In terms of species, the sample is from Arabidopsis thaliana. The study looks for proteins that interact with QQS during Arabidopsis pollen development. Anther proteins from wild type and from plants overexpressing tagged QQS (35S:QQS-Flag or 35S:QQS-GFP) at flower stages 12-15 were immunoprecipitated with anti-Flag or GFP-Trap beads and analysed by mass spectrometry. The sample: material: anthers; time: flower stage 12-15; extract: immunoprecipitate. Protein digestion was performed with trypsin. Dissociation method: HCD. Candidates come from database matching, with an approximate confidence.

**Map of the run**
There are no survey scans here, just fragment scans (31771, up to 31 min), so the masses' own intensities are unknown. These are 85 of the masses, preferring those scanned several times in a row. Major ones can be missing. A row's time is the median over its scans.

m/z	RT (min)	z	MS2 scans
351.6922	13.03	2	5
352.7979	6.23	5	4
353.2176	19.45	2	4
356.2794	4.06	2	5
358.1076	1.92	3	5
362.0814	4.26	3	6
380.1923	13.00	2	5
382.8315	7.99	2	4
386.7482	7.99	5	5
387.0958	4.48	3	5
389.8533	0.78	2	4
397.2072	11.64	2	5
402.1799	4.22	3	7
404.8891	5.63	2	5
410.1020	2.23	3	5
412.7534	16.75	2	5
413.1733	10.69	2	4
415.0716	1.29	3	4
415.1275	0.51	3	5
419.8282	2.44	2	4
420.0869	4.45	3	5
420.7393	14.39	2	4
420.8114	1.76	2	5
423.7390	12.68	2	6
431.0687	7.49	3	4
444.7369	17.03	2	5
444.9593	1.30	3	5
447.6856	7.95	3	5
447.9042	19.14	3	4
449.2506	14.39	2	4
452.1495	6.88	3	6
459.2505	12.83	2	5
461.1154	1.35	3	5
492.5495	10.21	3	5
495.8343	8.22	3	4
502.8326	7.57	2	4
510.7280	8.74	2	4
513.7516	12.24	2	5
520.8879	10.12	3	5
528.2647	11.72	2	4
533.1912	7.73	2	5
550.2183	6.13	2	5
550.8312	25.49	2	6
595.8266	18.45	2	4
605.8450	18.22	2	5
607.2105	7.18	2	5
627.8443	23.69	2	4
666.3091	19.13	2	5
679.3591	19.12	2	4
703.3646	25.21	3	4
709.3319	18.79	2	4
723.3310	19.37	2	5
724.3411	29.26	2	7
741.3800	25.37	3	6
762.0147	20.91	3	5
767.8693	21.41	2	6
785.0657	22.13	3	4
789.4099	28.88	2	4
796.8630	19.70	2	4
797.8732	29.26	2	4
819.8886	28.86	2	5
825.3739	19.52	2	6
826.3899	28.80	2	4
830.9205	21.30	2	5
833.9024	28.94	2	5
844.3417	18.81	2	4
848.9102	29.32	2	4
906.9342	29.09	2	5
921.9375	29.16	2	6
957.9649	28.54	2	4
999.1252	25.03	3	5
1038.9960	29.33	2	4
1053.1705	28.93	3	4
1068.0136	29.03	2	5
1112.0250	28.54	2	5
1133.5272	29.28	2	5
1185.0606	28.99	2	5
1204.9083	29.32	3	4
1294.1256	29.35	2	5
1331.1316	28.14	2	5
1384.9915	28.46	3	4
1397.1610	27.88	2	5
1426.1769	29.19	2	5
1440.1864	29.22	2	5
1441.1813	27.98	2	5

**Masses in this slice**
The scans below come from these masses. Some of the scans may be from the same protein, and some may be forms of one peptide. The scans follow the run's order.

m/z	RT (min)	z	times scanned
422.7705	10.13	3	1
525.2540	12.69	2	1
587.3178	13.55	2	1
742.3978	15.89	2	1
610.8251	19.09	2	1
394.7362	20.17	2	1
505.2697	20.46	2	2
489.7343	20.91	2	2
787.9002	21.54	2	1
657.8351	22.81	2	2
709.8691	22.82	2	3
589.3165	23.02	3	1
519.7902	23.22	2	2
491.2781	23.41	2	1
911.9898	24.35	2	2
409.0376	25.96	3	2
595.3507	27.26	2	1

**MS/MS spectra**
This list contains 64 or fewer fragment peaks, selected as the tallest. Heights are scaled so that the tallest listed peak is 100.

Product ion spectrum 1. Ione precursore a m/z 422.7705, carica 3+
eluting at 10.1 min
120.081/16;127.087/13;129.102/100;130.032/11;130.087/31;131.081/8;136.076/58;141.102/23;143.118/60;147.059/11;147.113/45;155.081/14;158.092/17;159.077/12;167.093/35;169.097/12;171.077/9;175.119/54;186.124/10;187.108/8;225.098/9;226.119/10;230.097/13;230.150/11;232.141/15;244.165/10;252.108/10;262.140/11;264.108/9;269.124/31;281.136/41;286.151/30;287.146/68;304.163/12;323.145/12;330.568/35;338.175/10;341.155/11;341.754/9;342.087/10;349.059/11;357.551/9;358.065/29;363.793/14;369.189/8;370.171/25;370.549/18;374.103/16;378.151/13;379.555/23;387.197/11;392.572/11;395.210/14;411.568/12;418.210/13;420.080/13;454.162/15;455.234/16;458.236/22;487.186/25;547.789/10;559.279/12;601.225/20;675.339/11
Fragment annotation: no ion series assigned
Match: no confident match

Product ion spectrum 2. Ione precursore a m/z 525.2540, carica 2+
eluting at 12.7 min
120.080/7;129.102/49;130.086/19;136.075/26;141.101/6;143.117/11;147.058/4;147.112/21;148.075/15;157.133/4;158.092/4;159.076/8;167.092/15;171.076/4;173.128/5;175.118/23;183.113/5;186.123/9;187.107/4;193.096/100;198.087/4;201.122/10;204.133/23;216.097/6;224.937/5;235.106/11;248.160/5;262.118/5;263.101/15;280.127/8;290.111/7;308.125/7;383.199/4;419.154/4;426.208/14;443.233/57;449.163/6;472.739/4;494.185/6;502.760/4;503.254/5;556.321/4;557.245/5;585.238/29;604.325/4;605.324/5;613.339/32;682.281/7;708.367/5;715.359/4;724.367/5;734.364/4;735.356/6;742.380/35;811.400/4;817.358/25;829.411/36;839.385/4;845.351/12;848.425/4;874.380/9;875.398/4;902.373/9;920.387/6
Fragment annotation: immonium Y at 136.08, y1-NH3 at 158.09, y1 at 175.12, a1 at 193.10, a2 at 280.13, b2-H2O at 290.11, b2 at 308.13, b3-H2O at 419.15, y4-NH3 at 426.21, y4 at 443.23, b4 at 494.19, y5 at 556.32, y6 at 613.34, y7-H2O at 724.37, y7 at 742.38, y8-H2O at 811.40, y8 at 829.41
Match: [Carbamidomethyl]-YSEGIPGNR
Posterior probability: 0.85
From: Serine hydroxymethyltransferase 4 (SHM4, O23254)

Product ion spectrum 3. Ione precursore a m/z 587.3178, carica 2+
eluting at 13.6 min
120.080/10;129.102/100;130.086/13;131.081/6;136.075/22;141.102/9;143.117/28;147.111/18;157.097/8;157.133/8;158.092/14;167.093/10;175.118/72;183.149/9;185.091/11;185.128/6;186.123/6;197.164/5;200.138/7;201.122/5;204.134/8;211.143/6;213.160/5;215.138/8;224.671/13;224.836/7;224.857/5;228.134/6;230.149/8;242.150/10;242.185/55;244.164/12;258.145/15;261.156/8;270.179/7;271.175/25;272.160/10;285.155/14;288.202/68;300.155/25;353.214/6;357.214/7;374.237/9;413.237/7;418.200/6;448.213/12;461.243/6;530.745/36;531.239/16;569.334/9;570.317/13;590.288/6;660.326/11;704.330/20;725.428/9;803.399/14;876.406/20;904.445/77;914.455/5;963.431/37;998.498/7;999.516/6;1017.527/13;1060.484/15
Fragment annotation: a1 at 129.10, b1 at 157.10, y1-NH3 at 158.09, y1 at 175.12, a2 at 242.19, b2 at 270.18, b3-H2O at 353.21, y4 at 461.24, y5 at 590.29, y6 at 704.33, y7 at 803.40, y8 at 904.45, b9 at 999.52, y9 at 1017.53
Match: [Carbamidomethyl]-VITVNEAQSR
Posterior probability: 0.85
From: Glycine-rich RNA-binding protein 8 (RBG8, Q03251)

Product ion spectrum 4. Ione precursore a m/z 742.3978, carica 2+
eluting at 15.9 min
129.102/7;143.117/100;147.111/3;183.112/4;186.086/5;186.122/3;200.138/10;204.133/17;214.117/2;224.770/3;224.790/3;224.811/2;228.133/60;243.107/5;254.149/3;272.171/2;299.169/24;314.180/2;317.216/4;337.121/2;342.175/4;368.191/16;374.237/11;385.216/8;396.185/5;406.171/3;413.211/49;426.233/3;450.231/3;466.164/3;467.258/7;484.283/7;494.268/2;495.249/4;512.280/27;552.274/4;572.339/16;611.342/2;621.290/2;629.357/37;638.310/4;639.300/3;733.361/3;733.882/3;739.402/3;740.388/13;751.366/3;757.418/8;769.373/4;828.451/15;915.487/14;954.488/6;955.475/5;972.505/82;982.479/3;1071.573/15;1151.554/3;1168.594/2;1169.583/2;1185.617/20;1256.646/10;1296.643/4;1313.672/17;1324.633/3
Fragment annotation: y1-H2O at 129.10, a1 at 143.12, y1 at 147.11, internal-AN at 186.09, y2-H2O at 186.12, a2 at 200.14, y2 at 204.13, internal-NV at 214.12, b2 at 228.13, internal-GAN at 243.11, b3 at 299.17, y3 at 317.22, internal-GANV at 342.18, y4 at 374.24, a4 at 385.22, b4-NH3 at 396.19, b4 at 413.21, internal-PTGLG at 426.23, a5 at 484.28, b5-H2O at 494.27, b5-NH3 at 495.25, b5 at 512.28, b6-NH3 at 552.27, y6 at 572.34, y7-H2O at 611.34, y7 at 629.36, b7-NH3 at 639.30, precursor-NH3++ at 733.88, y8-H2O at 739.40, y8-NH3 at 740.39, y8 at 757.42, y9 at 828.45, y10 at 915.49, y11-H2O at 954.49, y11-NH3 at 955.48, y11 at 972.51, y12 at 1071.57, y13-NH3 at 1168.59, y13 at 1185.62, y14 at 1256.65, y15-NH3 at 1296.64, y15 at 1313.67
Match: [Carbamidomethyl]-LGANVGSAQGPTGLGK
Posterior probability: 0.50
From: Photosystem II CP43 reaction center protein (psbC, P56778), if the peptide is right

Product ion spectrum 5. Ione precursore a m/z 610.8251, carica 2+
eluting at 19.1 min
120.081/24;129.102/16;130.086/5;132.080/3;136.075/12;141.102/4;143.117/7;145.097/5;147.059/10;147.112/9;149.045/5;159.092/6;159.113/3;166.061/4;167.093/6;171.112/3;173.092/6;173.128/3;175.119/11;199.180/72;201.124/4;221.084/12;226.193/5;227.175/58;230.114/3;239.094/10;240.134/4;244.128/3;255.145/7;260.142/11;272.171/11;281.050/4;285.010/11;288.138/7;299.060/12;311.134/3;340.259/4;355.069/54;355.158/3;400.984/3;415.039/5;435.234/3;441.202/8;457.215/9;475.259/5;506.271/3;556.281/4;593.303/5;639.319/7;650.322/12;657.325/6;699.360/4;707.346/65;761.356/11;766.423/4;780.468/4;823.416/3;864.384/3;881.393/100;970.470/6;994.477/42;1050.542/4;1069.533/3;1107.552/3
Fragment annotation: immonium Y at 136.08, y1 at 175.12, a2 at 199.18, b2 at 227.18, y2-NH3 at 255.15, internal-IC[Propionamide]-CO at 260.14, y2 at 272.17, internal-IC[Propionamide] at 288.14, b3 at 340.26, y3 at 435.23, y8++ at 441.20, y4 at 506.27, y5 at 593.30, y6 at 650.32, y7 at 707.35, y8 at 881.39, y9 at 994.48, y10 at 1107.55
Match: LLIC[Propionamide]GGSAYPR
Posterior probability: 0.90
From: Serine hydroxymethyltransferase 4 (SHM4, O23254)

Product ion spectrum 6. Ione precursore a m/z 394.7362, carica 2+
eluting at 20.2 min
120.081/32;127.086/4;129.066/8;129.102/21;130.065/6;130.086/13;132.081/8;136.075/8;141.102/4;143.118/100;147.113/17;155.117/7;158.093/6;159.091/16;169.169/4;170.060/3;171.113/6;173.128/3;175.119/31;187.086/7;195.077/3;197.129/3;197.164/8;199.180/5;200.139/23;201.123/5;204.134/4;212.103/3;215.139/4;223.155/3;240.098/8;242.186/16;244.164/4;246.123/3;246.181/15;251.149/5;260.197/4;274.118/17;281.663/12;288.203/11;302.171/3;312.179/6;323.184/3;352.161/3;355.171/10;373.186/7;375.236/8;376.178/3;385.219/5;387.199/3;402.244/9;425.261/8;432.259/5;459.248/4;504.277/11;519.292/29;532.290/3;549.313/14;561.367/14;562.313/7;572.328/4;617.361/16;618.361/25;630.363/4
Fragment annotation: a2 at 143.12, y1-NH3 at 158.09, b2 at 171.11, y1 at 175.12, a3 at 242.19, y2 at 288.20, y4 at 432.26, y5 at 519.29, y6 at 618.36
Match: GLVSSGIR
Posterior probability: 0.85
From: Isoform 2 of DEAD-box ATP-dependent RNA helicase 30 (RH30, Q8W4R3-2)

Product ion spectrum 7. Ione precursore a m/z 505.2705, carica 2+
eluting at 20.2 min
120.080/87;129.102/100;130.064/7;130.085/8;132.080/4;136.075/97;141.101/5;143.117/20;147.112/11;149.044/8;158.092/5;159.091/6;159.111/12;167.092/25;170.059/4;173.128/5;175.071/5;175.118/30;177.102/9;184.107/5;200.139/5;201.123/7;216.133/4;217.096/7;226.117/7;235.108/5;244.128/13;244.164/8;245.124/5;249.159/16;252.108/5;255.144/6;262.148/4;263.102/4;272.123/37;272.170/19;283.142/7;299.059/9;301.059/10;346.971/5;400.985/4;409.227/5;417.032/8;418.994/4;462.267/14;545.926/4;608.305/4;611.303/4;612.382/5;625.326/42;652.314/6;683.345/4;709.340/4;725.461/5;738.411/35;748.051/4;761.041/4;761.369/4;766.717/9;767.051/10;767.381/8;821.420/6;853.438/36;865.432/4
Fragment annotation: a1 at 129.10, immonium Y at 136.08, y1-NH3 at 158.09, internal-SL-CO at 173.13, y1 at 175.12, internal-SL at 201.12, a2 at 244.13, y2-NH3 at 245.12, y2 at 262.15, b2 at 272.12, y4 at 462.27, y5-NH3 at 608.31, y5 at 625.33, y6 at 738.41, y7 at 853.44
Match: [Carbamidomethyl]-VDIYSLSR
Posterior probability: 0.85
From: Dihydrolipoyllysine-residue acetyltransferase component 5 of pyruvate dehydrogenase complex, chloroplastic (EMB3003, Q9C8P0)

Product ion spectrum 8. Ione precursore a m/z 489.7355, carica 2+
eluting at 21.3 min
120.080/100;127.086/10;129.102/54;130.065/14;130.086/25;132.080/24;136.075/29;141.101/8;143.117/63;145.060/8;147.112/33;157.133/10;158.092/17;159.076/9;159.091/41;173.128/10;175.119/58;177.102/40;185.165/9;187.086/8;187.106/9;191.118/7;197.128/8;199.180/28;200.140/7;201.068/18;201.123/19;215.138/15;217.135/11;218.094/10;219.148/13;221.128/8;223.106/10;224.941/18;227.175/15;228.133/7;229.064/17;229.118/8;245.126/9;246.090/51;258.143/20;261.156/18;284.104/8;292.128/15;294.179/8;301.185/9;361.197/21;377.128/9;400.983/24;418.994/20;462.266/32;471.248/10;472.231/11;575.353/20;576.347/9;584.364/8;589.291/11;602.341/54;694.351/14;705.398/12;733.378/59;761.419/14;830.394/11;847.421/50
Fragment annotation: y1-NH3 at 158.09, immonium W at 159.09, y1 at 175.12, a2 at 218.09, b2-NH3 at 229.06, b2 at 246.09, y2 at 361.20, b3 at 377.13, y3-H2O at 471.25, y3-NH3 at 472.23, y4 at 602.34, y5 at 733.38, y6-NH3 at 830.39, y6 at 847.42
Match: MNMIQWR
Posterior probability: 0.95
From: MLP-like protein 168 (MLP168, Q9C7I3)

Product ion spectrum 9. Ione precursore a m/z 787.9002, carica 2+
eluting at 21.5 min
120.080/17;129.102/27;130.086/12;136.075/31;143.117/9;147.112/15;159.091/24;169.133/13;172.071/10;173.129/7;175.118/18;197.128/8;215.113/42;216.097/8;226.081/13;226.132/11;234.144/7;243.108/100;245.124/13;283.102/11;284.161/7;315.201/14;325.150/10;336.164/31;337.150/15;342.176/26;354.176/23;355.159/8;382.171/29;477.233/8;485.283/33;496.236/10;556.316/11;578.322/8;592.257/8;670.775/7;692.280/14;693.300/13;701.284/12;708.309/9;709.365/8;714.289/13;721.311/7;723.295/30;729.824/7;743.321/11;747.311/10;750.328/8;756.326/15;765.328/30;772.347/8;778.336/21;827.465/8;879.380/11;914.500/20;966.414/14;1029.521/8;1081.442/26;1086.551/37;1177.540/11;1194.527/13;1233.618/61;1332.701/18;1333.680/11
Fragment annotation: immonium F at 120.08, b1 at 172.07, y1 at 175.12, a2 at 215.11, b2-NH3 at 226.08, b2 at 243.11, b3-NH3 at 325.15, b3 at 342.18, y5 at 485.28, y6 at 556.32, y9 at 827.47, y10 at 914.50, y11 at 1029.52, y12 at 1086.55, y13 at 1233.62, y14 at 1332.70
Match: [Carbamidomethyl]-NAVFGDSSALAPGGVR
Posterior probability: 0.80
From: Serine hydroxymethyltransferase 4 (SHM4, O23254), if the peptide is right

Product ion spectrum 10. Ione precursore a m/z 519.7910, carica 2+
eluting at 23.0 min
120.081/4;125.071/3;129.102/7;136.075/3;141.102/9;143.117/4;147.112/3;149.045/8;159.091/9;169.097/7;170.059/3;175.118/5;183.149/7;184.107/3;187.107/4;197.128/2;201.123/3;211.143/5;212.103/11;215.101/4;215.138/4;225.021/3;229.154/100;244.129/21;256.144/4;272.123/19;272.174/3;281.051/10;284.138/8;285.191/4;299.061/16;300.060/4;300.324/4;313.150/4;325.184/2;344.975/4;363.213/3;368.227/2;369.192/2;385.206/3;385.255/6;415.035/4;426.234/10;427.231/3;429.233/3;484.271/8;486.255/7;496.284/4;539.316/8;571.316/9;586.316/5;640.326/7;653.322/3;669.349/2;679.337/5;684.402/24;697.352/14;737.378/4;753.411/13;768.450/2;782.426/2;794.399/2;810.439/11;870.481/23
Fragment annotation: a2 at 141.10, immonium W at 159.09, b2 at 169.10, y1 at 175.12, y3-NH3 at 368.23, y3 at 385.26, y6-NH3++ at 427.23, y7++ at 484.27, y4 at 571.32, y5 at 684.40, y6 at 870.48
Match: APWLE[Carbamidomethyl]PLR
Posterior probability: 0.90
From: Photosystem II CP43 reaction center protein (psbC, P56778)

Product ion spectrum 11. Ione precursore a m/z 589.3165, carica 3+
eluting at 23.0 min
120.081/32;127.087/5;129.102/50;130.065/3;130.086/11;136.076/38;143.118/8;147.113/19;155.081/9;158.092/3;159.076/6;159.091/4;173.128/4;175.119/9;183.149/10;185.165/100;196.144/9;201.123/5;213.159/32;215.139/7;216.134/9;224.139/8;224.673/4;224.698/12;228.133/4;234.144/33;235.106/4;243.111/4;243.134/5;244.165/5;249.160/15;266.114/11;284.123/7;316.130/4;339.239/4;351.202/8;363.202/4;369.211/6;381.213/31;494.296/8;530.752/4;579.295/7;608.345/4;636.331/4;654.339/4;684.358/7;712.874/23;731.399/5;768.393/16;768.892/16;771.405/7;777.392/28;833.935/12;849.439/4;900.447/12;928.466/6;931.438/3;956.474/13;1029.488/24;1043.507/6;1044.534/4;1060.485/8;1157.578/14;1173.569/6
Fragment annotation: immonium F at 120.08, internal-GP-CO at 127.09, y1-H2O at 129.10, y1-NH3 at 130.09, immonium Y at 136.08, y1 at 147.11, internal-GP at 155.08, a2 at 185.17, b2 at 213.16, internal-LE-CO at 215.14, y2-H2O at 216.13, internal-NI at 228.13, y2 at 234.14, internal-FS at 235.11, internal-LE at 243.13, internal-EGP-H2O at 266.11, internal-EGP at 284.12, internal-PLK at 339.24, y3-H2O at 363.20, y3 at 381.21, y4 at 494.30, y9++ at 579.30, y5 at 608.35, y11++ at 684.36, y12++ at 712.87, y13-H2O++ at 768.39, y13-H2O++ isotope at 768.89, y6 at 771.41, y13++ at 777.39, y14++ at 833.94, y7 at 900.45, y8 at 1029.49, y9 at 1157.58
Match: VLEGPLKEEYNIFSK
Posterior probability: 0.99
From: MLP-like protein 168 (MLP168, Q9C7I3)

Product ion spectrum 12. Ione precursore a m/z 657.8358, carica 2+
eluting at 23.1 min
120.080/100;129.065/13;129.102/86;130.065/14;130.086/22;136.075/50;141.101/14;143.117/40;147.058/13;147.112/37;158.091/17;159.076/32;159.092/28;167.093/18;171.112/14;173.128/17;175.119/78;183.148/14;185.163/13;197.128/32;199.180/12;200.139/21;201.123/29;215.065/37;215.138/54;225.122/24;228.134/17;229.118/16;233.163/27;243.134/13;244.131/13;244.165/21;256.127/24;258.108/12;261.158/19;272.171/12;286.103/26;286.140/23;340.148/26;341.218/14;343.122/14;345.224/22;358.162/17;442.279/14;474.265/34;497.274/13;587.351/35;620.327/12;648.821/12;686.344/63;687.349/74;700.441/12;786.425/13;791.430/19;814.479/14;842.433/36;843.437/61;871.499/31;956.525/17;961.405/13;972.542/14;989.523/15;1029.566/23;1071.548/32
Fragment annotation: y1-NH3 at 158.09, y1 at 175.12, b2 at 215.07, a3 at 258.11, b3 at 286.10, internal-NII at 341.22, b4 at 343.12, y3 at 345.22, y4 at 474.27, y5 at 587.35, y6 at 700.44, y7 at 814.48, y8 at 871.50, y9 at 972.54, y10 at 1029.57
Match: [Formyl]-GEAGTGNIIEAVR
Posterior probability: 0.85
From: Pyridoxal 5'-phosphate synthase subunit PDX1.3 (PDX13, Q8L940)

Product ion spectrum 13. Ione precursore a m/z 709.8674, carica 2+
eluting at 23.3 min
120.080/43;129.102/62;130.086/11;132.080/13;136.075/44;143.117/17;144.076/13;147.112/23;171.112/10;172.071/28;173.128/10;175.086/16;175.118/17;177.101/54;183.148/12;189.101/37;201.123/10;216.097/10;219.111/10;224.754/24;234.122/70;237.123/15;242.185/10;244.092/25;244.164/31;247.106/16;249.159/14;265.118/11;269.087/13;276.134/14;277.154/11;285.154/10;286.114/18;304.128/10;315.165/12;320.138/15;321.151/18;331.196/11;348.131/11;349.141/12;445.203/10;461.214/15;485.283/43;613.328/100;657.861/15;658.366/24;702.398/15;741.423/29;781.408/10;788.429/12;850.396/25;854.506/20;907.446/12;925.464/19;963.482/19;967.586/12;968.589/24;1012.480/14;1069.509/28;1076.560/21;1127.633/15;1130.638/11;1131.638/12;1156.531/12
Fragment annotation: immonium Y at 136.08, y1 at 175.12, a3 at 216.10, b3 at 244.09, y4 at 485.28, y7 at 850.40, y8 at 963.48, y9 at 1076.56
Match: DAGVLLSYDPNVR
Posterior probability: 0.99
From: Probable fructokinase-5 (At4g10260, O82616)

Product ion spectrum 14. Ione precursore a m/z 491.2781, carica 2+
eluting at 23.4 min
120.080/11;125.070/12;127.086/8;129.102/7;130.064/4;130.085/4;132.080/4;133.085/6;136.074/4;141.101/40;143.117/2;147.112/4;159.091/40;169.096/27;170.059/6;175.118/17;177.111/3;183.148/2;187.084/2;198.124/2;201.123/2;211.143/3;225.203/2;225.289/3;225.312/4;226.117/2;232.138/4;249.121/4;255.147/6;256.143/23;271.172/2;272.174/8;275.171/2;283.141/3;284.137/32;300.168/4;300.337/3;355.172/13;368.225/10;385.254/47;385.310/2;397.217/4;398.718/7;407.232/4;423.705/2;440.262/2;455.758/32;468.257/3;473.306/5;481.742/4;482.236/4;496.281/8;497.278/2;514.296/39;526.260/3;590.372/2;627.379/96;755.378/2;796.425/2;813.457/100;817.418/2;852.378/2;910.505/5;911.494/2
Relative to scan 10, this peptide measures about 57.03 Da lighter. The peaks in common include that scan's b2, y1 and y3. Moved by the same mass, divided by the ion's charge: that scan's y4 to 514.30, y5 to 627.38, y6 to 813.46, y7++ to 455.76.
Fragment annotation: a2 at 141.10, immonium W at 159.09, b2 at 169.10, y1 at 175.12, internal-PL-CO at 183.15, internal-PL at 211.14, internal-PW-CO at 256.14, y2-NH3 at 271.17, internal-WL-CO at 272.17, internal-PW at 284.14, internal-WL at 300.17, b3 at 355.17, y3-NH3 at 368.23, y3 at 385.25, y6-NH3++ at 398.72, y6++ at 407.23, a4 at 440.26, y7++ at 455.76, b4 at 468.26, y4-H2O at 496.28, y4 at 514.30, internal-PWLE at 526.26, y5 at 627.38, y6-NH3 at 796.43, y6 at 813.46, y7 at 910.51
Match: APWLEPLR
Posterior probability: 0.99
From: Photosystem II CP43 reaction center protein (psbC, P56778)

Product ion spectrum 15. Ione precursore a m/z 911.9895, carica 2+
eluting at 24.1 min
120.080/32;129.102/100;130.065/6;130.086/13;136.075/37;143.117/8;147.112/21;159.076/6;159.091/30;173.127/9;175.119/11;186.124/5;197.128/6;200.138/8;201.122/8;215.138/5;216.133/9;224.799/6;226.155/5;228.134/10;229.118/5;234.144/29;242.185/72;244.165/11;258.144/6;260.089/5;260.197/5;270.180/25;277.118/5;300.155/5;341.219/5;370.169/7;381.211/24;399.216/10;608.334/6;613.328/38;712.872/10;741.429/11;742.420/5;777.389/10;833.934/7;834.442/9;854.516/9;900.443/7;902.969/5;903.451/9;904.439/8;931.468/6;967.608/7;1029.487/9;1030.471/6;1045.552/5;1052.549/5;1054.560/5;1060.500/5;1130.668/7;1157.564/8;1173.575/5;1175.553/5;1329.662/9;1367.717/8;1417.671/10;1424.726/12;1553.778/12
Against scan 11, the neutral mass is about 57.04 Da heavier. Shared peaks include that scan's y2, y3, y5, y7, y8, y12++, y13++ and y14++.
Fragment annotation: immonium F at 120.08, a1 at 129.10, y1-NH3 at 130.09, immonium Y at 136.08, y1 at 147.11, internal-NI-CO at 200.14, y2-H2O at 216.13, internal-NI at 228.13, y2 at 234.14, a2 at 242.19, internal-KE at 258.14, b2 at 270.18, internal-LEG at 300.16, y3 at 381.21, y5 at 608.33, y12++ at 712.87, y13++ at 777.39, y14++ at 833.93, y14++ isotope at 834.44, y7 at 900.44, precursor-H2O++ at 902.97, y8 at 1029.49, b9 at 1052.55, b11 at 1329.66, y11 at 1367.72, y12 at 1424.73, y13 at 1553.78
Match: [Carbamidomethyl]-VLEGPLKEEYNIFSK
Posterior probability: 0.85
From: MLP-like protein 168 (MLP168, Q9C7I3)

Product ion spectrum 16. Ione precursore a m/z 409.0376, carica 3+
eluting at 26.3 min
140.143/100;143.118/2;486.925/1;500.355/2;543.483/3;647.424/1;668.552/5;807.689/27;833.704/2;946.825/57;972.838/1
Fragment annotation: no ion series assigned
Match: none found

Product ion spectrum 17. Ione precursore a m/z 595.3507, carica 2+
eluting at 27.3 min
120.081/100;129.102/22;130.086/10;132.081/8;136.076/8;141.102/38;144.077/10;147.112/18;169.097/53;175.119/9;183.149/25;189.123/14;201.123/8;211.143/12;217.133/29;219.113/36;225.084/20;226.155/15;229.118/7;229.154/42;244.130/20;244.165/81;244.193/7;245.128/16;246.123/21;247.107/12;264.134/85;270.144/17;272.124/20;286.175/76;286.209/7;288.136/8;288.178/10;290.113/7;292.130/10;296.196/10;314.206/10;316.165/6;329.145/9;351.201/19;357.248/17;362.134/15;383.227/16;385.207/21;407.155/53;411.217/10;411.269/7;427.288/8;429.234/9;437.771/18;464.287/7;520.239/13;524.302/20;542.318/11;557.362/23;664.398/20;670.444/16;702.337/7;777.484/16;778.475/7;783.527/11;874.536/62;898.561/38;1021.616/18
Fragment annotation: immonium F at 120.08, y1-H2O at 129.10, y1-NH3 at 130.09, a2 at 141.10, y1 at 147.11, b2 at 169.10, internal-LSL-H2O at 296.20, internal-LSL at 314.21, b3 at 316.17, y3 at 351.20, internal-LSLI at 427.29, y8++ at 437.77, y4 at 464.29, y6 at 664.40, y7 at 777.48, y8 at 874.54, y9 at 1021.62
Match: APFPLSLIFGK
Posterior probability: 0.99
From: Glycine-rich protein 20 (GRP20, Q9LY07)

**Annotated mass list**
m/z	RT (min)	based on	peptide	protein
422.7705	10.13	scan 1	unassigned	-
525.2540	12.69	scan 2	[Carbamidomethyl]-YSEGIPGNR	SHM4
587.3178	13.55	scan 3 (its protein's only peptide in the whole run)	[Carbamidomethyl]-VITVNEAQSR	RBG8 (rests on one peptide)
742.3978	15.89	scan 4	[Carbamidomethyl]-LGANVGSAQGPTGLGK (only a guess)	psbC, if the peptide is right
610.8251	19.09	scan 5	LLIC[Propionamide]GGSAYPR	SHM4
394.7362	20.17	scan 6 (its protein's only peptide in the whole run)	GLVSSGIR	RH30 (rests on one peptide)
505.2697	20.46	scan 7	[Carbamidomethyl]-VDIYSLSR	EMB3003
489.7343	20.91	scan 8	MNMIQWR	MLP168
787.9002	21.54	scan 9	[Carbamidomethyl]-NAVFGDSSALAPGGVR (uncertain)	SHM4, if the peptide is right
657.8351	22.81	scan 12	[Formyl]-GEAGTGNIIEAVR	PDX13
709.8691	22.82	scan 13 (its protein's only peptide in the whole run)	DAGVLLSYDPNVR	At4g10260 (rests on one peptide)
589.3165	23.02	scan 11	VLEGPLKEEYNIFSK	MLP168
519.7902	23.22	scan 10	APWLE[Carbamidomethyl]PLR	psbC
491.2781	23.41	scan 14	APWLEPLR	psbC
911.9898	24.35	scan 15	[Carbamidomethyl]-VLEGPLKEEYNIFSK	MLP168
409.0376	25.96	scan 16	unassigned	-
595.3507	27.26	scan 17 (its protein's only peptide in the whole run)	APFPLSLIFGK	GRP20 (rests on one peptide)

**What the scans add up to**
- Scans 2 and 5: 2 peptides of Serine hydroxymethyltransferase 4 (SHM4, O23254). These scans cover residues 59-67 and 184-194 of its 471 residues. Scan 9 may belong here too.
- Scans 8, 11 and 15: 2 peptides of MLP-like protein 168 (MLP168, Q9C7I3). These scans cover residues 77-98 of its 151 residues.